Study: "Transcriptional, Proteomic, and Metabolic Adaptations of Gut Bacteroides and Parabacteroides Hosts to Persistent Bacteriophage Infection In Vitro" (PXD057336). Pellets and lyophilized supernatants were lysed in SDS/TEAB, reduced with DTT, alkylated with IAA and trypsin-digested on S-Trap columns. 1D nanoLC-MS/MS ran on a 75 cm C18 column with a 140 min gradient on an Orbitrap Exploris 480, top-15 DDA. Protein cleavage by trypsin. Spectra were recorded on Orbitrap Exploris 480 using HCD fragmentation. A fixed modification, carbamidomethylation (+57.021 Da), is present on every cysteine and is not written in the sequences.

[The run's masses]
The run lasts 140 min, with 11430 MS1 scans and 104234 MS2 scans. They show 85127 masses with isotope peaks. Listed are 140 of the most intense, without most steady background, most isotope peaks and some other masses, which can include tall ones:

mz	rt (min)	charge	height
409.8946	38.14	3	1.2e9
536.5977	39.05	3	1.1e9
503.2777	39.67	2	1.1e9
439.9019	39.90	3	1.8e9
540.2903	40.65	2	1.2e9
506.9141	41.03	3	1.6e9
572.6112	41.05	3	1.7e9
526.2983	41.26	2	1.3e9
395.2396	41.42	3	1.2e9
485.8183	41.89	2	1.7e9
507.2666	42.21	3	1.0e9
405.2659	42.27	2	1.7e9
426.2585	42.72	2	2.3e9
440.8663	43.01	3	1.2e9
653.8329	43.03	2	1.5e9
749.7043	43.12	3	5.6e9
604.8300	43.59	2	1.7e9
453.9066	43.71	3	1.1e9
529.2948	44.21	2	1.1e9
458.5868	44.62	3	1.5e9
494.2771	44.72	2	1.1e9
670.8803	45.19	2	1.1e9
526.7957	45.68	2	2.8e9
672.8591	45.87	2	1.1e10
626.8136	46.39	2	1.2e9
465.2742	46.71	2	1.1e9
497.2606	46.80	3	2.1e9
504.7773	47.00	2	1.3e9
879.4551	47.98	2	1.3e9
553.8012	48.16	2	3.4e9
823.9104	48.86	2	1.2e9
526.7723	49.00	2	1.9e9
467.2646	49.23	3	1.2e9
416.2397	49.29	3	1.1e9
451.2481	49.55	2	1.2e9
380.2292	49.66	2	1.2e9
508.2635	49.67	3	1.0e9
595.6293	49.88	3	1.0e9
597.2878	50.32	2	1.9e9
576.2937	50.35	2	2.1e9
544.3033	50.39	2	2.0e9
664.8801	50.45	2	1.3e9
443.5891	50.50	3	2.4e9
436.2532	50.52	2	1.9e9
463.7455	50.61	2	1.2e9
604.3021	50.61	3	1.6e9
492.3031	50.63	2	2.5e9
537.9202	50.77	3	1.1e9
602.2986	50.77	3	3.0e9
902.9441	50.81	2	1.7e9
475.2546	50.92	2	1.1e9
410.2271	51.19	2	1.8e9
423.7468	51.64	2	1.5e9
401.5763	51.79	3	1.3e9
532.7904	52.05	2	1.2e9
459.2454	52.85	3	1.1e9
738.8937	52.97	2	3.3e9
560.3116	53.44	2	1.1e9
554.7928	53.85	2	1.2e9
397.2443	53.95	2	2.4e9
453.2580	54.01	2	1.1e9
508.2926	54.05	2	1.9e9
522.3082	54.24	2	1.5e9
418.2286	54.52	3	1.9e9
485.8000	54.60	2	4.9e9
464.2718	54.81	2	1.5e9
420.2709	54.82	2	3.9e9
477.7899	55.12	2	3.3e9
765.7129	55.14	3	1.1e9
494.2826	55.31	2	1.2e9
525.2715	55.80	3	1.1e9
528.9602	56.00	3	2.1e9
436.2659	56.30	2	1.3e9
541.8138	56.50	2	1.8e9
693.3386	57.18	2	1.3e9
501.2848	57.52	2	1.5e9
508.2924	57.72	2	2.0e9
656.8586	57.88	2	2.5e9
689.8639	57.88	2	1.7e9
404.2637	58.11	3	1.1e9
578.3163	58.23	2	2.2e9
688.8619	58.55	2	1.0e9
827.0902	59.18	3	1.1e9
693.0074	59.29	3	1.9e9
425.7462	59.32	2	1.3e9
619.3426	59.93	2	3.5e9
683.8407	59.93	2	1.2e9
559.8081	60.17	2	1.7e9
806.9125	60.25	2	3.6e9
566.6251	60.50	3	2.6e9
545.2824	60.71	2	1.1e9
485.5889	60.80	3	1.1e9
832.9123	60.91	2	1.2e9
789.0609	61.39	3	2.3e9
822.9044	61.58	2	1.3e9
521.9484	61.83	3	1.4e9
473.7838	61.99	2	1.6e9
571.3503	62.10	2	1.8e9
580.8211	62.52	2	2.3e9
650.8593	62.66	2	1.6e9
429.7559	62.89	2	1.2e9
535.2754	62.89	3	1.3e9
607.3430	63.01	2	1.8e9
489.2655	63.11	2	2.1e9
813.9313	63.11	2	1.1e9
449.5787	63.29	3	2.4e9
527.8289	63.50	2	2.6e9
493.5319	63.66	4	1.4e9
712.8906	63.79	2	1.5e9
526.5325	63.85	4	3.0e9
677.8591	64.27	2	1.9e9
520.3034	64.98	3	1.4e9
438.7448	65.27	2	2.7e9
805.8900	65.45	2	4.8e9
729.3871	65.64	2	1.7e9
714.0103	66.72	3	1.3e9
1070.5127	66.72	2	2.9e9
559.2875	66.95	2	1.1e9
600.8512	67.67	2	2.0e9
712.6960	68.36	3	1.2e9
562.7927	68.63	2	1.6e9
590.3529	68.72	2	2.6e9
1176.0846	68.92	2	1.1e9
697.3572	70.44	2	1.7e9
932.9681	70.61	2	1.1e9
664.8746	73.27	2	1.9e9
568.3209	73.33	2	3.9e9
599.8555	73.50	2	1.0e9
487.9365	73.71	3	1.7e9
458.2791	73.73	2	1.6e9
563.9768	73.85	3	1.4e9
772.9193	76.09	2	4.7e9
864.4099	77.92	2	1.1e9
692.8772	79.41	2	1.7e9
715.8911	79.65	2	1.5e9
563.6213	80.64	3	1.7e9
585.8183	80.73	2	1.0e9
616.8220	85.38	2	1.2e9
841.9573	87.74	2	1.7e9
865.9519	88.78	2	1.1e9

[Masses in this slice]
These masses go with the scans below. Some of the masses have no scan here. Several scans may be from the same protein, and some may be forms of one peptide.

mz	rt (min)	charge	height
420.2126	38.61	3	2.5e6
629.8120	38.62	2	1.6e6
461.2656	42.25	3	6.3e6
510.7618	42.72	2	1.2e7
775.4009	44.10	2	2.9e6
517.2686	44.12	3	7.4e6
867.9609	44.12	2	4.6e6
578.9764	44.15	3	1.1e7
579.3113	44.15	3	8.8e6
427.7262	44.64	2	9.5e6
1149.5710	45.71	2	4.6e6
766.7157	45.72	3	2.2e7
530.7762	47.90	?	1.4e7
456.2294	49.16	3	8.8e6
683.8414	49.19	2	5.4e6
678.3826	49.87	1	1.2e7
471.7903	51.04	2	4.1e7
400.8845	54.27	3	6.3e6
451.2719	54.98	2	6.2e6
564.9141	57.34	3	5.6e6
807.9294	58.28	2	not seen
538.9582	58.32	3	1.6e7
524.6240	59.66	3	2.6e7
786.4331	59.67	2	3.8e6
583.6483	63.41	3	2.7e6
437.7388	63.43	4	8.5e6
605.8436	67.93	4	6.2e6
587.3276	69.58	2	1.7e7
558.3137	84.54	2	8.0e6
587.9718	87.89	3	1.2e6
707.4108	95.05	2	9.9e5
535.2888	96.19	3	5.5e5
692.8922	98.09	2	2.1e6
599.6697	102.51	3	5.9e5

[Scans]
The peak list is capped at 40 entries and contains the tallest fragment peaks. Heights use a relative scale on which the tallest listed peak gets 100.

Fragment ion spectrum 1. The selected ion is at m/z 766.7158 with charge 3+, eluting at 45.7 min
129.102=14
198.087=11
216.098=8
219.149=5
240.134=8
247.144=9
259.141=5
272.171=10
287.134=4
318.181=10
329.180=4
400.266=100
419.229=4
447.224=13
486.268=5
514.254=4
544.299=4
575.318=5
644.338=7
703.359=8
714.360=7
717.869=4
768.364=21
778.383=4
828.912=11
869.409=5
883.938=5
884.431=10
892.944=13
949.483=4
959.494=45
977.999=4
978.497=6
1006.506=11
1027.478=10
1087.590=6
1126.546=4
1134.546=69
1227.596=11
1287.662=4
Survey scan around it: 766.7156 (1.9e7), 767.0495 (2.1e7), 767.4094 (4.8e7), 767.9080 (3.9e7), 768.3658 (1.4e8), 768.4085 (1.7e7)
Peak assignments: 129.102 [y1-H2O+], 198.087 [b3-H2O+], 216.098 [b3+], 259.141 [a4+], 287.134 [b4+], 329.180 [internal QTV], 714.360 [y14++], 778.383 [y15++], 828.912 [y16++], 869.409 [y8+], 883.938 [y17-H2O++], 884.431 [y17-NH3++], 892.944 [y17++], 949.483 [y18++], 977.999 [y19++], 978.497 [y19++ iso1], 1006.506 [y20++], 1027.478 [y10+], 1126.546 [y11+], 1227.596 [y12+]
First choice: ASGAGGIQTQTVTVSAHNEAEAAK
ID confidence: 0.99
Protein: Uncharacterized protein (DWZ95_19065, A0A415N0K7, Bacteroides intestinalis)
Looks chimeric with: VFAEKPAEFDPRK [z=2] - 247.144 [b2+], 318.181 [b3+], 400.266 [y3+], 447.224 [b4+], 575.318 [b5+], 959.494 [y8+], 1087.590 [y9+], 1134.546 [b10+], 1287.662 [y11+]

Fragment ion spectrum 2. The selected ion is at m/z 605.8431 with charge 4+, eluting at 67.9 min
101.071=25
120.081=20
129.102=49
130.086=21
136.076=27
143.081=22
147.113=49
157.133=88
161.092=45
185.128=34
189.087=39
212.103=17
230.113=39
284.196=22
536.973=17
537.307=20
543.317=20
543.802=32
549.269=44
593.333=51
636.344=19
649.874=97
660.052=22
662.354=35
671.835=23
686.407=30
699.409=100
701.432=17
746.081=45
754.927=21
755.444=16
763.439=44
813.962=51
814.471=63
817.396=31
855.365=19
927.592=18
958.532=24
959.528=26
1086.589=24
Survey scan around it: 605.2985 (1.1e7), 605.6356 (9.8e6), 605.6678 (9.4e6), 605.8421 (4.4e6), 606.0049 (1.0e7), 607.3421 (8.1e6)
Peak assignments: none made
First choice: unknown

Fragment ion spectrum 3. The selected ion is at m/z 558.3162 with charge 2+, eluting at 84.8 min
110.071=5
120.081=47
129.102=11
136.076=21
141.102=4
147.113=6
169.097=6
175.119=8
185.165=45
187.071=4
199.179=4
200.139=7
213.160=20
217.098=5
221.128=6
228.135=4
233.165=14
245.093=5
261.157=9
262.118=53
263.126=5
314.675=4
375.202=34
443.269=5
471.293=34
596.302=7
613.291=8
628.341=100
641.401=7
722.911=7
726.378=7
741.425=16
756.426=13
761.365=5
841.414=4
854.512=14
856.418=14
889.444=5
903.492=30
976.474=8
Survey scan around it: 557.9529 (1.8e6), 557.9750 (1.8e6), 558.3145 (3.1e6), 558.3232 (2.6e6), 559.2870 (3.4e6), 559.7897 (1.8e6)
Peak assignments: 120.081 [immonium F], 175.119 [y1+], 200.139 [internal NL-CO], 228.135 [internal NL], 245.093 [b2-NH3+], 262.118 [b2+], 314.675 [y5++], 375.202 [b3+], 628.341 [y5+], 741.425 [y6+], 854.512 [y7+]
First choice: FNLIPELNR
ID confidence: 0.70
Protein: Polyphosphate kinase (ppk, A0A412YDD3, Bacteroides intestinalis), if the peptide is right
Looks chimeric with: VLFDGIPLNK [z=2] - 147.113 [y1+], 213.160 [b2+], 261.157 [y2+], 471.293 [y4+], 641.401 [y6+], 756.426 [y7+], 903.492 [y8+]

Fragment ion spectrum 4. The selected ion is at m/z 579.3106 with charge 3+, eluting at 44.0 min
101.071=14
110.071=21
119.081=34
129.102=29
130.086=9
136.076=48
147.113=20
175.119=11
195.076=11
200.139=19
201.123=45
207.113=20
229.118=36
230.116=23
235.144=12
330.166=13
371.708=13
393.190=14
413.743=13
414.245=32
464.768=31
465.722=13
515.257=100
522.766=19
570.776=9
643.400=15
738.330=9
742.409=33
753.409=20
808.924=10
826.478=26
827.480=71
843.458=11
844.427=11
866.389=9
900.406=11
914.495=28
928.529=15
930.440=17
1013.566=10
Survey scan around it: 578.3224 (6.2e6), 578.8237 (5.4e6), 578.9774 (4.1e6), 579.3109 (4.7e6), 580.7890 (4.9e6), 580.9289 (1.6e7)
Peak assignments: 101.071 [immonium Q], 110.071 [immonium H], 129.102 [y1-H2O+], 130.086 [y1-NH3+], 147.113 [y1+], 230.116 [b2+], 371.708 [y6++], 742.409 [y6+], 753.409 [y13++], 808.924 [y14-NH3++], 843.458 [y7+], 914.495 [y8+], 1013.566 [y9+]
First choice: TQNLQHVATPQEQLK at M+1
ID confidence: 0.90
Protein: Uncharacterized protein (DWZ32_22625, A0AB37M5C7, Bacteroides intestinalis)

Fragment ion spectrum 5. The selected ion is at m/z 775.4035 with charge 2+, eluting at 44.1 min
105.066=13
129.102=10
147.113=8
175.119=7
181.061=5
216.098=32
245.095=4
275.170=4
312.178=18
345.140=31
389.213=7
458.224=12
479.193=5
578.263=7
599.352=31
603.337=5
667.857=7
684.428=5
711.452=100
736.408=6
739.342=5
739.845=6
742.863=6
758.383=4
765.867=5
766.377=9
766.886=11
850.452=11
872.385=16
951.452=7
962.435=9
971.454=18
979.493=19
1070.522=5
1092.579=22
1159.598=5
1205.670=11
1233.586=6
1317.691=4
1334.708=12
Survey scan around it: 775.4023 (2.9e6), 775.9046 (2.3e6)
Peak assignments: 129.102 [y1-H2O+], 147.113 [y1+], 216.098 [b2+], 275.170 [y2+], 345.140 [b3+], 389.213 [y3+], 458.224 [b4+], 599.352 [y5+], 603.337 [y10++], 667.857 [y11++], 736.408 [y6+], 766.886 [parent-NH3++], 850.452 [y7+], 951.452 [b8+], 979.493 [y8+], 1092.579 [y9+], 1205.670 [y10+], 1334.708 [y11+]
First choice: SQELLENHPLNQK
ID confidence: 0.99
Protein: Putative homoserine kinase (HMPREF2531_04368, A0A139KVI1, Bacteroides intestinalis)

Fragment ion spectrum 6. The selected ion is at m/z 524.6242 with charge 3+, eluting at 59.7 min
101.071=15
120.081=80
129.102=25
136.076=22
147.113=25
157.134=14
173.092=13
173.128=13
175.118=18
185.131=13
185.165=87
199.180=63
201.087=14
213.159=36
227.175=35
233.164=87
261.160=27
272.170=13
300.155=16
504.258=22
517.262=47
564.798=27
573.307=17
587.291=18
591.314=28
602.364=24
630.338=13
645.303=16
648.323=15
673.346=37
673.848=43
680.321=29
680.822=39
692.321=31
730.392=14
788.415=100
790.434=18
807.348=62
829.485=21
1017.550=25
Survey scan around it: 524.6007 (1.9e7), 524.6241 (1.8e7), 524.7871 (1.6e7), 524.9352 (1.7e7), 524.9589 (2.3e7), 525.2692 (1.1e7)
Peak assignments: 101.071 [immonium Q], 175.118 [y1+], 199.180 [a2+], 227.175 [b2+], 300.155 [internal IDA], 564.798 [y10-NH3++], 573.307 [y10++], 602.364 [y5+], 673.346 [y12++], 673.848 [y12++ iso1], 829.485 [y7+], 1017.550 [y9+]
First choice: ILAEQGMNIDAIKR
ID confidence: 0.90
Protein: Phosphoserine phosphatase (HMPREF2531_05333, A0A139KMX9, Bacteroides intestinalis)

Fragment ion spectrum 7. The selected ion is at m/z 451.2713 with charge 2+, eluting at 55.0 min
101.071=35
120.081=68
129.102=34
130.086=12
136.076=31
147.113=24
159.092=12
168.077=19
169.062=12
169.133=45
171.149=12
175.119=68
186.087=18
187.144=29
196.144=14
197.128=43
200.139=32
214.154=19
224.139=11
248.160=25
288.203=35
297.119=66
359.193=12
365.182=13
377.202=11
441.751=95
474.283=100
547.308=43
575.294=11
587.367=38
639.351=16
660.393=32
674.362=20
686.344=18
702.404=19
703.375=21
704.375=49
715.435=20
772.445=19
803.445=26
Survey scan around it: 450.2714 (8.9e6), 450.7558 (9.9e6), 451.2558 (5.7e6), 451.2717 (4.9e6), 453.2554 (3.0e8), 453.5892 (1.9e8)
Peak assignments: 101.071 [a1+], 129.102 [y1-H2O+], 130.086 [y1-NH3+], 147.113 [y1+], 214.154 [a2+], 224.139 [b2-H2O+], 248.160 [y2+], 359.193 [y3-H2O+], 377.202 [y3+], 547.308 [y5+], 660.393 [y6+]
First choice: QLLGIETK
ID confidence: 0.75
Could also be: QLLGLETK (confidence 0.25)
The I/L forms fit the peaks equally well.
Protein: Uncharacterized protein (DWZ95_19065, A0A415N0K7, Bacteroides intestinalis)

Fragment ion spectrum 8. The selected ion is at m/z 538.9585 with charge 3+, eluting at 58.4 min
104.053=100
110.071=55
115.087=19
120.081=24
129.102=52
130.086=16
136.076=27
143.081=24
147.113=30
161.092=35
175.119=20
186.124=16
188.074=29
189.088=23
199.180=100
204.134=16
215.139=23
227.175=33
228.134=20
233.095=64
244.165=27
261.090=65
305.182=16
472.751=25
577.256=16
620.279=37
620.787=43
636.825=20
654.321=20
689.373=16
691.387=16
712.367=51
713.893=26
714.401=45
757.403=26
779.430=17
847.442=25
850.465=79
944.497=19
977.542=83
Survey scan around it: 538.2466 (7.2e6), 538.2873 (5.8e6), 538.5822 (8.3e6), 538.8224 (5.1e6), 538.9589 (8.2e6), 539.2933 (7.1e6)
Peak assignments: 110.071 [immonium H], 136.076 [immonium Y], 161.092 [a2+], 175.119 [y1+], 189.088 [b2+], 654.321 [y6+], 712.367 [b14-NH3++], 713.893 [y13++], 757.403 [y14++], 977.542 [y9+]
First choice: TSVNVHPLLSGYATR
ID confidence: 0.90
Protein: Uncharacterized protein (DWZ95_19065, A0A415N0K7, Bacteroides intestinalis)

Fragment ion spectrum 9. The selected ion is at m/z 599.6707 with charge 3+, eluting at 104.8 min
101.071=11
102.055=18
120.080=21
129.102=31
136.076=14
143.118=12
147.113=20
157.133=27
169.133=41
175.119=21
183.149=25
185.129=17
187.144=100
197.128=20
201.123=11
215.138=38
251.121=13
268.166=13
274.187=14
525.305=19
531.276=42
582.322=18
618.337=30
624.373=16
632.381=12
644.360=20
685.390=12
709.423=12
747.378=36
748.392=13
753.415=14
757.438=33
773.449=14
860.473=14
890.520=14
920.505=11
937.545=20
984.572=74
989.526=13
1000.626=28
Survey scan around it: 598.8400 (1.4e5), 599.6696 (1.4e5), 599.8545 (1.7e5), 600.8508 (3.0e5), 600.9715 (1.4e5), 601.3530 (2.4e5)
Peak assignments: 102.055 [immonium E], 157.133 [a2+], 175.119 [y1+], 185.129 [b2+], 197.128 [b4-NH3++], 274.187 [y2+], 525.305 [b5+], 618.337 [y5+], 624.373 [internal PKDALV], 709.423 [b7+], 747.378 [y6+], 753.415 [b14-H2O++], 860.473 [y7+], 920.505 [b9-NH3+], 937.545 [b9+], 989.526 [y8+]
First choice: ALPKDALVEIECIAVR
ID confidence: 0.99
Protein: Enamine/imine deaminase (ridA, A0A6N2VZE5, Bacteroides intestinalis)

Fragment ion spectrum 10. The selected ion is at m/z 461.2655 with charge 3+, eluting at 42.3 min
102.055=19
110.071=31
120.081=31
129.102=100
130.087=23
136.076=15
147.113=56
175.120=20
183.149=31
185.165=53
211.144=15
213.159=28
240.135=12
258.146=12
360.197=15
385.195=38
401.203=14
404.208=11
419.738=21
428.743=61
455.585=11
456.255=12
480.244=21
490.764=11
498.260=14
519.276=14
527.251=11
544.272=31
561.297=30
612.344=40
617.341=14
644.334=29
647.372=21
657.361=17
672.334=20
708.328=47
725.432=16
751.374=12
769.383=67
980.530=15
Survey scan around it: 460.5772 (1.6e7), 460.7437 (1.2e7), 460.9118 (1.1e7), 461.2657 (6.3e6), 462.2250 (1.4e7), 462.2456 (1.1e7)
Peak assignments: 110.071 [immonium H], 129.102 [y1-H2O+], 130.087 [y1-NH3+], 147.113 [y1+], 258.146 [y2-NH3+], 455.585 [parent-NH3+++], 527.251 [b5-NH3+], 544.272 [b5+], 612.344 [y5+], 657.361 [b6+], 725.432 [y6+]
First choice: KATQDLISHIQK
ID confidence: 0.90
Protein: Uncharacterized protein (DWZ32_22625, A0AB37M5C7, Bacteroides intestinalis)
Looks chimeric with: LGTEPLPSETAHK [z=3] - 401.203 [b4+], 456.255 [y4+], 672.334 [y6+], 769.383 [y7+]

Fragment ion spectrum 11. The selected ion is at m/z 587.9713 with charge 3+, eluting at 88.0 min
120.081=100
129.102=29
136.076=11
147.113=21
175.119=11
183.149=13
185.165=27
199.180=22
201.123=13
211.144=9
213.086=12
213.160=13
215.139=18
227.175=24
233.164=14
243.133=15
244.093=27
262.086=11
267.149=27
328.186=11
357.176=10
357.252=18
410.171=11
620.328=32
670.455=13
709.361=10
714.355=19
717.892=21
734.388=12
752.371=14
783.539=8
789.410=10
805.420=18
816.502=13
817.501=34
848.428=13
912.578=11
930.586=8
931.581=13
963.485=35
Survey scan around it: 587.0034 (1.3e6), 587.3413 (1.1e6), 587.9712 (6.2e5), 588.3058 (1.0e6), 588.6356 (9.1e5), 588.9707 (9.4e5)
Peak assignments: 120.081 [immonium F], 129.102 [y1-H2O+], 147.113 [y1+], 267.149 [a2+], 410.171 [b3+], 620.328 [y11++], 734.388 [y13++]
First choice: FFDLPLTHSMALNQK
ID confidence: 0.90
Protein: Uncharacterized protein (DWZ95_19065, A0A415N0K7, Bacteroides intestinalis)

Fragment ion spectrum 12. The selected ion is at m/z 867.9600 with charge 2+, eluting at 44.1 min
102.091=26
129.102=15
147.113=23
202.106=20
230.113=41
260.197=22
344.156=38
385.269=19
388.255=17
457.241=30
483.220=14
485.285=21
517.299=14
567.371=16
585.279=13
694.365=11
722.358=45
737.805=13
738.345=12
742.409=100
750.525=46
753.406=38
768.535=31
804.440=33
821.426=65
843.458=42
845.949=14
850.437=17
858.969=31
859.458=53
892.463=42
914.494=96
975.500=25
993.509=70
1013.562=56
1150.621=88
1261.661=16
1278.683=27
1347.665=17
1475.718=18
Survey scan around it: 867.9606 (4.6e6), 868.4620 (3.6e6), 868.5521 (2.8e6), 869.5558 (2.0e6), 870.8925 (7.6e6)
Peak assignments: 129.102 [y1-H2O+], 147.113 [y1+], 230.113 [b2+], 260.197 [y2+], 344.156 [b3+], 388.255 [y3+], 457.241 [b4+], 483.220 [internal PQEQ], 517.299 [y4+], 694.365 [a6+], 722.358 [b6+], 742.409 [y6+], 753.406 [y13++], 821.426 [b7+], 843.458 [y7+], 892.463 [b8+], 914.494 [y8+], 975.500 [b9-H2O+], 993.509 [b9+], 1013.562 [y9+], 1150.621 [y10+], 1261.661 [y11-NH3+], 1278.683 [y11+], 1347.665 [b12+], 1475.718 [b13+]
First choice: TQNLQHVATPQEQLK
ID confidence: 0.99
Protein: Uncharacterized protein (DWZ32_22625, A0AB37M5C7, Bacteroides intestinalis)

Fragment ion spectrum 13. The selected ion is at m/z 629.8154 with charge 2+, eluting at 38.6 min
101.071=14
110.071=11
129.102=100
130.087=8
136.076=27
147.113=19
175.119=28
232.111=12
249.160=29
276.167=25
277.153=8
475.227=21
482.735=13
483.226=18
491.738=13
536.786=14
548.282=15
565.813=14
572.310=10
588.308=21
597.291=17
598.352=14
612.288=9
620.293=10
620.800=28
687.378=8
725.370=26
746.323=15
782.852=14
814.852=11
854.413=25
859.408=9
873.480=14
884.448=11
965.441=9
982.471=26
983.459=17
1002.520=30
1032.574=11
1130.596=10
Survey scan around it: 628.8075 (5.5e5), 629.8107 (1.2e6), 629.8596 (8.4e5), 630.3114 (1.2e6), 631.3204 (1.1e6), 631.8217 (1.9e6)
Peak assignments: 101.071 [immonium Q], 110.071 [immonium H], 136.076 [immonium Y], 175.119 [y1+], 249.160 [a2+], 277.153 [b2+], 475.227 [y4+], 482.735 [y8-H2O++], 483.226 [y8-NH3++], 491.738 [y8++], 548.282 [y9++], 588.308 [y5+], 725.370 [y6+], 854.413 [y7+], 965.441 [y8-NH3+], 982.471 [y8+]
First choice: YLQEHLGNER
ID confidence: 0.99
Protein: Putative homoserine kinase (HMPREF2531_04368, A0A139KVI1, Bacteroides intestinalis)

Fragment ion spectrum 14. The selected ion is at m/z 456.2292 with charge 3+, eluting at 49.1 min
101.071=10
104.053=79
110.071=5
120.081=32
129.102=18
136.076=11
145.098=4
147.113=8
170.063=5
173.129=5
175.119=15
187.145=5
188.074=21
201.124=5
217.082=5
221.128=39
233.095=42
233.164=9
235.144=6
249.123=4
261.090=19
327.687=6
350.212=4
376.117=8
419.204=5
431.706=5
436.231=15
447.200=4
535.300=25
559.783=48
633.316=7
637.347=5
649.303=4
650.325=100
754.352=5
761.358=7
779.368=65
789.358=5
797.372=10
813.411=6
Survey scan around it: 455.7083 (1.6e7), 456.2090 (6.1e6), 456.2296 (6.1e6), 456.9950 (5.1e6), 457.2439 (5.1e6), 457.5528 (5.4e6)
Peak assignments: 120.081 [immonium F], 175.119 [y1+], 221.128 [a2+], 249.123 [b2+], 327.687 [y5++], 559.783 [y9++], 633.316 [y10++], 637.347 [y5-NH3+]
First choice: TFSEFTPPERR
ID confidence: 0.90
Protein: Uncharacterized protein (DWZ95_19065, A0A415N0K7, Bacteroides intestinalis)
Looks chimeric with: MEDVNFR [z=2] - 261.090 [b2+], 376.117 [b3+], 436.231 [y3+], 535.300 [y4+], 650.325 [y5+], 779.368 [y6+]

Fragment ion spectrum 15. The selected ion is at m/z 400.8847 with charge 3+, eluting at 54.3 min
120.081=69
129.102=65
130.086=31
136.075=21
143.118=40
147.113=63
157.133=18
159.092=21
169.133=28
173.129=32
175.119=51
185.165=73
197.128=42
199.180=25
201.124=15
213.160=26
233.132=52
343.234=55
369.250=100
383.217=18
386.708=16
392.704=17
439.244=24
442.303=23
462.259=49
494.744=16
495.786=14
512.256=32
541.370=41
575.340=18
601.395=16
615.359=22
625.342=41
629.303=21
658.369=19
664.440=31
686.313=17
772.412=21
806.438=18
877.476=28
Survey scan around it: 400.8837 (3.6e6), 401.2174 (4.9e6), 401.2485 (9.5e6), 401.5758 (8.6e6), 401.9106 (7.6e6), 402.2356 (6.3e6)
Peak assignments: 120.081 [immonium F], 175.119 [y1+], 185.165 [a2+], 213.160 [b2+], 383.217 [y3+], 386.708 [y6++], 494.744 [y8++], 512.256 [y4+], 625.342 [y5+], 772.412 [y6+]
First choice: IVDTFLEHAR
ID confidence: 0.99
Protein: Polyphosphate kinase (ppk, A0A412YDD3, Bacteroides intestinalis)

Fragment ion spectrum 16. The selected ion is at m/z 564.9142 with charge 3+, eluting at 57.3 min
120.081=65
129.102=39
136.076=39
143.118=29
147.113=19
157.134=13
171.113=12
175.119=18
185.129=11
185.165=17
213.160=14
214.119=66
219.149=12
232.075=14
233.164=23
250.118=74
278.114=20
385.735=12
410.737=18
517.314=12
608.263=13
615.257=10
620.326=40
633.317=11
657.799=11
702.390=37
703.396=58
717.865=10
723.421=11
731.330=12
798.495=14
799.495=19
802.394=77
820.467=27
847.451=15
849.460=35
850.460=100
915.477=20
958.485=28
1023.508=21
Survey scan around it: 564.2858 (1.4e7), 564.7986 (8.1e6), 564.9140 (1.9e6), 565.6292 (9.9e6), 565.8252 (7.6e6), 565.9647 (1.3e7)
Peak assignments: 120.081 [immonium F], 129.102 [y1-H2O+], 147.113 [y1+], 232.075 [b2+], 608.263 [y9++], 657.799 [y10++], 731.330 [y11++]
First choice: ACFVDENLHNCWK
ID confidence: 0.90
Protein: Polyphosphate kinase (ppk, A0A412YDD3, Bacteroides intestinalis)

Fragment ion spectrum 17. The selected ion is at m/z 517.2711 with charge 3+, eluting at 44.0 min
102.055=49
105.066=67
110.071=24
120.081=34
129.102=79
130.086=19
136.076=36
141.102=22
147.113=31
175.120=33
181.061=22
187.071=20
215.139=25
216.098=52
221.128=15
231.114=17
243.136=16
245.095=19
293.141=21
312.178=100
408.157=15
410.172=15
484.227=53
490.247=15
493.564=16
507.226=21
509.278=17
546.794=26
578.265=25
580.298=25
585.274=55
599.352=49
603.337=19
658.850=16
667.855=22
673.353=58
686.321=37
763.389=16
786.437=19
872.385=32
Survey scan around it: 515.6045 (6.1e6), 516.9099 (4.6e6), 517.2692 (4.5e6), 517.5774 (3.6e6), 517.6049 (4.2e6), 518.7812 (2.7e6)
The same neutral mass as scan 5, in a different charge state and at about the same time. The peaks in common include scan 5's b2+, y1+, y5+, y10++ and y11++.
Peak assignments: 102.055 [immonium E], 110.071 [immonium H], 129.102 [y1-H2O+], 130.086 [y1-NH3+], 147.113 [y1+], 216.098 [b2+], 490.247 [y8++], 546.794 [y9++], 599.352 [y5+], 603.337 [y10++], 658.850 [y11-H2O++], 667.855 [y11++]
First choice: SQELLENHPLNQK
ID confidence: 0.99
Protein: Putative homoserine kinase (HMPREF2531_04368, A0A139KVI1, Bacteroides intestinalis)
Looks chimeric with: APM(ox)YVVGETTGDHR [z=3] - 175.120 [y1+], 312.178 [y2+], 484.227 [y4+], 578.265 [b5+], 585.274 [y5+], 686.321 [y6+], 872.385 [y8+]

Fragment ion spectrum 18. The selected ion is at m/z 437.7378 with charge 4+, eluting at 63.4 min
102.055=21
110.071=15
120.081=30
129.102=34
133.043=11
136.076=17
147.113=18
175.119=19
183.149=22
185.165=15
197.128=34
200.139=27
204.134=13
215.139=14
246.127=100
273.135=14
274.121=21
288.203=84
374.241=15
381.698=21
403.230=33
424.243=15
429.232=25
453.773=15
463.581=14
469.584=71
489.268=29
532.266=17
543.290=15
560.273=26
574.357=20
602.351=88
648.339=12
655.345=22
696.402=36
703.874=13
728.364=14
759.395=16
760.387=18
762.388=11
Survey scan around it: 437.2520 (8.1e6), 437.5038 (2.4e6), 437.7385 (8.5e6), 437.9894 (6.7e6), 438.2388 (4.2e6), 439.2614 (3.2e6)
Peak assignments: 102.055 [a1+], 110.071 [immonium H], 175.119 [y1+], 215.139 [a2+], 288.203 [y2+], 403.230 [y3+], 469.584 [y12+++], 532.266 [y4+], 543.290 [b10-H2O++], 655.345 [y11++], 703.874 [y12++], 759.395 [y6+]
First choice: ELVPGDKHLNLEDLR
ID confidence: 0.99
Protein: Polyphosphate kinase (ppk, A0A412YDD3, Bacteroides intestinalis)

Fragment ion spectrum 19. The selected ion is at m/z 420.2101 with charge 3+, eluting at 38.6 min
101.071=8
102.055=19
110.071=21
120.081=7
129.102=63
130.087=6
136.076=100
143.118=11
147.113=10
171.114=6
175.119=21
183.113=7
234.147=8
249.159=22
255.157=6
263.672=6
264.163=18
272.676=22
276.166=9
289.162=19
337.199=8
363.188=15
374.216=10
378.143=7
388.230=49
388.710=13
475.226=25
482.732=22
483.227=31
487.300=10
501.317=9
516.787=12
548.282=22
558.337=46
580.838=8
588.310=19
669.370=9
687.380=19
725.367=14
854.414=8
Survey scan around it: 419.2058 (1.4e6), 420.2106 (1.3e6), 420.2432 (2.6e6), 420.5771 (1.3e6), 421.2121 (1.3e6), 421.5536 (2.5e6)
The same neutral mass as scan 13, in a different charge state and at about the same time. Shared peaks include that scan's y1+, y4+, y5+, y6+, y7+ and y9++.
Peak assignments: 101.071 [immonium Q], 102.055 [immonium E], 110.071 [immonium H], 136.076 [immonium Y], 143.118 [internal LG-CO], 171.114 [internal LG], 175.119 [y1+], 249.159 [a2+], 363.188 [y6++], 475.226 [y4+], 482.732 [y8-H2O++], 483.227 [y8-NH3++], 548.282 [y9++], 588.310 [y5+], 725.367 [y6+], 854.414 [y7+]
First choice: YLQEHLGNER
ID confidence: 0.99
Protein: Putative homoserine kinase (HMPREF2531_04368, A0A139KVI1, Bacteroides intestinalis)
Looks chimeric with: KKESVEGLVNR [z=3] - 289.162 [y2+], 388.230 [y3+], 501.317 [y4+], 558.337 [y5+], 687.380 [y6+]

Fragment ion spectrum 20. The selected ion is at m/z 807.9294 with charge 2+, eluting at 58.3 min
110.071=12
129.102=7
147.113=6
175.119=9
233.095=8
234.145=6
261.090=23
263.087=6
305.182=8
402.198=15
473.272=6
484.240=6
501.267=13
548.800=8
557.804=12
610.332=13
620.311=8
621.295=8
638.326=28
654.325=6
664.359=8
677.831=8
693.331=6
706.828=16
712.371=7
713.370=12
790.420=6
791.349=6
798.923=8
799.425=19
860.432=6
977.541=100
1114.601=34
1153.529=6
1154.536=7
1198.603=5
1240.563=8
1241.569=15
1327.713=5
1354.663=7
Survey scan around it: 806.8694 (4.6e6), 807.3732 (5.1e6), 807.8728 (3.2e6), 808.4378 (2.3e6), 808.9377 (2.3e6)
Same neutral mass as scan 8, in a different charge state and at about the same time. Shared peaks include scan 8's y1+, y6+ and y9+.
Peak assignments: 110.071 [immonium H], 175.119 [y1+], 402.198 [b4+], 473.272 [a5+], 484.240 [b5-NH3+], 501.267 [b5+], 548.800 [y10-H2O++], 557.804 [y10++], 610.332 [a6+], 620.311 [b6-H2O+], 621.295 [b6-NH3+], 638.326 [b6+], 654.325 [y6+], 664.359 [y12++], 712.371 [b14-NH3++], 798.923 [parent-H2O++], 799.425 [parent-NH3++], 977.541 [y9+], 1114.601 [y10+], 1327.713 [y12+]
First choice: TSVNVHPLLSGYATR
ID confidence: 0.90
Protein: Uncharacterized protein (DWZ95_19065, A0A415N0K7, Bacteroides intestinalis)

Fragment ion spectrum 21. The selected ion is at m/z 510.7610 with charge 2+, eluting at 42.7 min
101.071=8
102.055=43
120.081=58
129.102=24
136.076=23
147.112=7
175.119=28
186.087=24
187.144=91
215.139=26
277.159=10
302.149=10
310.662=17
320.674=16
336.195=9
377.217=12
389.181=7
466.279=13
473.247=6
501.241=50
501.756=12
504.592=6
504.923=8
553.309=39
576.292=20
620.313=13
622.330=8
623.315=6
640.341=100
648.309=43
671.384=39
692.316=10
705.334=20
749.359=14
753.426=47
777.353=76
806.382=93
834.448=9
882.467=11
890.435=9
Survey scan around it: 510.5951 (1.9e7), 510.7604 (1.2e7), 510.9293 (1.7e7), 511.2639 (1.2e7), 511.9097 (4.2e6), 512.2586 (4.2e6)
Peak assignments: 101.071 [immonium Q], 102.055 [immonium E], 175.119 [y1+], 187.144 [a2+], 215.139 [b2+], 501.756 [parent-H2O++], 576.292 [y4+], 705.334 [y5+], 806.382 [y6+]
First choice: TLTECIQR
ID confidence: 0.99
Protein: Uncharacterized protein (DWZ32_22625, A0AB37M5C7, Bacteroides intestinalis)
Looks chimeric with: SREQFELSSYKR [z=3] - 466.279 [y3+], 501.241 [b4+], 553.309 [y4+], 640.341 [y5+], 648.309 [b5+], 753.426 [y6+], 777.353 [b6+], 882.467 [y7+], 890.435 [b7+]

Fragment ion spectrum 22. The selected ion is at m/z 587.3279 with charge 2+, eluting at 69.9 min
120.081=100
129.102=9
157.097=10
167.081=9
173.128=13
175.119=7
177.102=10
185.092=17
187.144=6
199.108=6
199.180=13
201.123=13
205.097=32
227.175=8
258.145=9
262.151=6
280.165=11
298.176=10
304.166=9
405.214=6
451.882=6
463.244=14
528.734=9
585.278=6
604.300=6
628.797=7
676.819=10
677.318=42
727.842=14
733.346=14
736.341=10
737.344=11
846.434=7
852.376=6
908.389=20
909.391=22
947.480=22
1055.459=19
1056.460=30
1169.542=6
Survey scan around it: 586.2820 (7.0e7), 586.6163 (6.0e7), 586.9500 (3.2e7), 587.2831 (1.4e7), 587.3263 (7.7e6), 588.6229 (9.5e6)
Peak assignments: 175.119 [y1+], 199.180 [a2+], 227.175 [b2+], 262.151 [y2+], 604.300 [y5+], 733.346 [y6+], 846.434 [y7+], 947.480 [y8+]
First choice: LLTIENLDSR
ID confidence: 0.90
Protein: Putative homoserine kinase (HMPREF2531_04368, A0A139KVI1, Bacteroides intestinalis)
Looks chimeric with: FGVTPSIFGDASDCRK [z=3] - 205.097 [b2+], 304.166 [b3+], 405.214 [b4+], 463.244 [y3+], 736.341 [y6+], 908.389 [y8+], 1055.459 [y9+]

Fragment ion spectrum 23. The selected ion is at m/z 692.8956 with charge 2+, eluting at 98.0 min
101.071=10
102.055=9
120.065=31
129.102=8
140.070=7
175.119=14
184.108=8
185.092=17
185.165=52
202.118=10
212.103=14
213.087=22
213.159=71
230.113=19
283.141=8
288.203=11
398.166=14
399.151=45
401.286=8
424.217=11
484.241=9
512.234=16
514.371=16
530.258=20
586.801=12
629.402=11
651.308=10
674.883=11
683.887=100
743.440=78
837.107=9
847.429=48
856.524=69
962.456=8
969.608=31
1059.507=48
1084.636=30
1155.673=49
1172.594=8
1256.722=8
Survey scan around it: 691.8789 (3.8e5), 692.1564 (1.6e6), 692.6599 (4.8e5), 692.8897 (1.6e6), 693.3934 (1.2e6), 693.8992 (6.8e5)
Peak assignments: 101.071 [a1+], 175.119 [y1+], 202.118 [a2+], 212.103 [b2-H2O+], 213.087 [b2-NH3+], 230.113 [b2+], 283.141 [b3-H2O+], 288.203 [y2+], 398.166 [b4-H2O+], 399.151 [b4-NH3+], 401.286 [y3+], 512.234 [b5-NH3+], 514.371 [y4+], 629.402 [y5+], 683.887 [parent-H2O++], 743.440 [y6+], 856.524 [y7+], 969.608 [y8+], 1084.636 [y9+], 1155.673 [y10+], 1256.722 [y11+]
First choice: QTADLINDLILR
ID confidence: 0.99
Protein: Putative homoserine kinase (HMPREF2531_04368, A0A139KVI1, Bacteroides intestinalis)
Looks chimeric with: VILPDPVFNDQK [z=2] - 213.159 [b2+], 651.308 [y5+], 847.429 [y7+], 962.456 [y8+], 1059.507 [y9+], 1172.594 [y10+]

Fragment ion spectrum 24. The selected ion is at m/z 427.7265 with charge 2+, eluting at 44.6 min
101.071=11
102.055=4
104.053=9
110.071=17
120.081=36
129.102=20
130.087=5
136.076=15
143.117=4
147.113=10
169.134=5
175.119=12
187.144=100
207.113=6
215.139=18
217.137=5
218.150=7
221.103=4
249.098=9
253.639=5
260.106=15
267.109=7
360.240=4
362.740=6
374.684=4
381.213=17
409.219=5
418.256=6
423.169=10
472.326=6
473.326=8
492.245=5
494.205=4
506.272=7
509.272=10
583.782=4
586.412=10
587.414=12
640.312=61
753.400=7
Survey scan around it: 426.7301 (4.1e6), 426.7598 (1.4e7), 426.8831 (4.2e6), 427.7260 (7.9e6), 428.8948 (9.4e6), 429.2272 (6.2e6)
Peak assignments: 101.071 [immonium Q], 104.053 [immonium M], 129.102 [y1-H2O+], 130.087 [y1-NH3+], 136.076 [immonium Y], 147.113 [y1+], 187.144 [a2+], 215.139 [b2+], 218.150 [y2+], 260.106 [internal MQ], 381.213 [y3+], 423.169 [internal MQY], 492.245 [y4-NH3+], 494.205 [internal MQYA], 509.272 [y4+], 640.312 [y5+], 753.400 [y6+]
First choice: TLMQYAK
ID confidence: 0.99
Protein: Putative homoserine kinase (HMPREF2531_04368, A0A139KVI1, Bacteroides intestinalis)

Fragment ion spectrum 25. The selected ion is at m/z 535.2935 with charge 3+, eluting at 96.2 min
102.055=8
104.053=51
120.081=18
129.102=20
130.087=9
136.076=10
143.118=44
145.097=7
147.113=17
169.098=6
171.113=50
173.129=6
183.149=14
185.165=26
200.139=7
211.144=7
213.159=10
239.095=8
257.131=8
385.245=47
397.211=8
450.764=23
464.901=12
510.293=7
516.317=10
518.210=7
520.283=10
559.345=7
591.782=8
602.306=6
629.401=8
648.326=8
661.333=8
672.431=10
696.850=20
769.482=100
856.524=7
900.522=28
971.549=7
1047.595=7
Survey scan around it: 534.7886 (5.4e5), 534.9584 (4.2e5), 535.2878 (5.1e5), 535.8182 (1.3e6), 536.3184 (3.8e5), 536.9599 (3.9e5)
Peak assignments: none made
First choice: no reliable match

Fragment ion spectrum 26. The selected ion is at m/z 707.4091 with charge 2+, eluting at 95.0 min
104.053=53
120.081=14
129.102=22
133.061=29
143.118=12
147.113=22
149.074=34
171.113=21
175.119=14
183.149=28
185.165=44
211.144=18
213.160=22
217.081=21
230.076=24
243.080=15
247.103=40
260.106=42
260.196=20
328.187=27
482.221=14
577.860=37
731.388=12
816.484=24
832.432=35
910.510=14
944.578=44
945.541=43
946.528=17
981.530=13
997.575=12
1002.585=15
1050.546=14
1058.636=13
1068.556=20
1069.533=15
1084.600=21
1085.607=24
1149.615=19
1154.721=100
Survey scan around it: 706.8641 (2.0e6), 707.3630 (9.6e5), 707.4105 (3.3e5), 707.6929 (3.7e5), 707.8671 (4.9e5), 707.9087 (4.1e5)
Peak assignments: 104.053 [immonium M], 175.119 [y1+], 243.080 [b2-NH3+], 260.106 [b2+], 577.860 [y10++], 944.578 [y8+], 1154.721 [y10+]
First choice: MQPLSTELILIR
ID confidence: 0.90
Protein: Phosphoserine phosphatase (HMPREF2531_05333, A0A139KMX9, Bacteroides intestinalis)

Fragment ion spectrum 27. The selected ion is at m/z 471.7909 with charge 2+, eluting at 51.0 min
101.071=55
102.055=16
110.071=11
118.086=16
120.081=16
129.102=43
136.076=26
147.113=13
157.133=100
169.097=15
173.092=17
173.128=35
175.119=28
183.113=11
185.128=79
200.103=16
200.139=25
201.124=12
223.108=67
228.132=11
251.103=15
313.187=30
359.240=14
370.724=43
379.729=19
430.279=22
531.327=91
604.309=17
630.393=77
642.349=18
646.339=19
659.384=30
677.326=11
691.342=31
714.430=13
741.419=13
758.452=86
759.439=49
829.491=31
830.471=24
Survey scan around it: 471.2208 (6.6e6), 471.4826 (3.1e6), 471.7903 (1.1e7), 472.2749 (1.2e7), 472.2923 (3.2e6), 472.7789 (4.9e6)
Peak assignments: 101.071 [immonium Q], 157.133 [a2+], 173.092 [internal TA], 173.128 [internal VT-CO], 175.119 [y1+], 183.113 [internal VT-H2O], 185.128 [b2+], 200.103 [internal AQ], 200.139 [internal QV-CO], 201.124 [internal VT], 228.132 [internal QV], 313.187 [b3+], 359.240 [y3+], 370.724 [y7-H2O++], 379.729 [y7++], 430.279 [y4+], 531.327 [y5+], 630.393 [y6+], 741.419 [y7-NH3+], 758.452 [y7+], 829.491 [y8+]
First choice: LAQVTAALR
ID confidence: 0.99
Protein: Uncharacterized protein (DWZ95_19065, A0A415N0K7, Bacteroides intestinalis)

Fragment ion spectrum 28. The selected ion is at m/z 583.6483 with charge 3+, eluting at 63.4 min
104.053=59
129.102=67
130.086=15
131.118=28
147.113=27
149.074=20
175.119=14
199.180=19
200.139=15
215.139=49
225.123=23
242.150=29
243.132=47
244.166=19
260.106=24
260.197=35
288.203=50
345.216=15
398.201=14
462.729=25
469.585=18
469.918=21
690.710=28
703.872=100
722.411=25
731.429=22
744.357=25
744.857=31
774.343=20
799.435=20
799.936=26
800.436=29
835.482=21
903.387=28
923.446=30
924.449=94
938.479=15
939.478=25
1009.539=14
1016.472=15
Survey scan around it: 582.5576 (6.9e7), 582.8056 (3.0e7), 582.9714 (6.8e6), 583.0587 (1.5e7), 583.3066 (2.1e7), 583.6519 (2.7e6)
Peak assignments: 175.119 [y1+], 215.139 [a2+], 225.123 [b2-H2O+], 243.132 [b2+], 288.203 [y2+], 398.201 [internal PGDK], 469.585 [y12+++], 469.918 [y12+++ iso1], 703.872 [y12++], 1009.539 [y8+]
First choice: ELVPGDKHLNLEDLR at M+1
ID confidence: 0.80
Protein: Polyphosphate kinase (ppk, A0A412YDD3, Bacteroides intestinalis), if the peptide is right

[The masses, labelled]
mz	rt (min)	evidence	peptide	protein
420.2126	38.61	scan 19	YLQEHLGNER	Putative homoserine kinase (A0A139KVI1)
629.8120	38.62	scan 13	YLQEHLGNER	Putative homoserine kinase (A0A139KVI1)
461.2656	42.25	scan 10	KATQDLISHIQK	Uncharacterized protein (A0AB37M5C7)
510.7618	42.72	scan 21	TLTECIQR	Uncharacterized protein (A0AB37M5C7)
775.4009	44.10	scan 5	SQELLENHPLNQK	Putative homoserine kinase (A0A139KVI1)
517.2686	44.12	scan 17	SQELLENHPLNQK	Putative homoserine kinase (A0A139KVI1)
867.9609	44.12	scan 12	TQNLQHVATPQEQLK	Uncharacterized protein (A0AB37M5C7)
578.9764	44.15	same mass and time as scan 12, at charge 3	TQNLQHVATPQEQLK	Uncharacterized protein (A0AB37M5C7)
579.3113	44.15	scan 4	TQNLQHVATPQEQLK at M+1	Uncharacterized protein (A0AB37M5C7)
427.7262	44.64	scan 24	TLMQYAK	Putative homoserine kinase (A0A139KVI1)
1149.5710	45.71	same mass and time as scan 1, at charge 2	ASGAGGIQTQTVTVSAHNEAEAAK	Uncharacterized protein (A0A415N0K7)
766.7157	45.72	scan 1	ASGAGGIQTQTVTVSAHNEAEAAK	Uncharacterized protein (A0A415N0K7)
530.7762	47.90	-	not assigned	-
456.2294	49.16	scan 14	TFSEFTPPERR	Uncharacterized protein (A0A415N0K7)
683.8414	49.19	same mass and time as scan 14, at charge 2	TFSEFTPPERR	Uncharacterized protein (A0A415N0K7)
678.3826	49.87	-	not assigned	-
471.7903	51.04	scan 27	LAQVTAALR	Uncharacterized protein (A0A415N0K7)
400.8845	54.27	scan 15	IVDTFLEHAR	ppk
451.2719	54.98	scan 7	QLLGIETK (I or L uncertain)	Uncharacterized protein (A0A415N0K7)
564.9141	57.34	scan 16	ACFVDENLHNCWK	ppk
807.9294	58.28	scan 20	TSVNVHPLLSGYATR	Uncharacterized protein (A0A415N0K7)
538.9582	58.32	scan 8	TSVNVHPLLSGYATR	Uncharacterized protein (A0A415N0K7)
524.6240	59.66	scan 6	ILAEQGMNIDAIKR	Phosphoserine phosphatase (A0A139KMX9)
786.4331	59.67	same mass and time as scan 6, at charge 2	ILAEQGMNIDAIKR	Phosphoserine phosphatase (A0A139KMX9)
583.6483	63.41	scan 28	ELVPGDKHLNLEDLR at M+1 (uncertain)	ppk, if the peptide is right
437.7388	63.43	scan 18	ELVPGDKHLNLEDLR	ppk
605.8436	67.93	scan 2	not assigned	-
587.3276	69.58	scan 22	LLTIENLDSR	Putative homoserine kinase (A0A139KVI1)
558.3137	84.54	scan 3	FNLIPELNR (uncertain)	ppk, if the peptide is right
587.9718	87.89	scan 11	FFDLPLTHSMALNQK	Uncharacterized protein (A0A415N0K7)
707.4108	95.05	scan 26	MQPLSTELILIR	Phosphoserine phosphatase (A0A139KMX9)
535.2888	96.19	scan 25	not assigned	-
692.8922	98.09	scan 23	QTADLINDLILR	Putative homoserine kinase (A0A139KVI1)
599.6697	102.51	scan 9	ALPKDALVEIECIAVR	ridA

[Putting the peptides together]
- Scans 1, 7, 8, 11, 14, 20 and 27: 6 peptides of Uncharacterized protein (DWZ95_19065, A0A415N0K7, Bacteroides intestinalis). These scans cover residues 95-109, 343-351, 631-645, 722-732, 740-763 and 770-777 of its 777 residues.
- Scans 4, 10, 12 and 21: 3 peptides of Uncharacterized protein (DWZ32_22625, A0AB37M5C7, Bacteroides intestinalis). These scans cover residues 450-461, 501-508 and 650-664 of its 887 residues.
- Scans 5, 13, 17, 19, 22, 23 and 24: 5 peptides of Putative homoserine kinase (HMPREF2531_04368, A0A139KVI1, Bacteroides intestinalis). These scans cover residues 27-33, 129-138, 215-239 and 346-355 of its 435 residues.
- Scans 6 and 26: 2 peptides of Phosphoserine phosphatase (HMPREF2531_05333, A0A139KMX9, Bacteroides intestinalis). These scans cover residues 27-38 and 147-160 of its 435 residues.
- Scans 15, 16 and 18: 3 peptides of Polyphosphate kinase (ppk, A0A412YDD3, Bacteroides intestinalis). These scans cover residues 309-323, 605-614 and 671-683 of its 707 residues. Scans 3 and 28 may belong here too.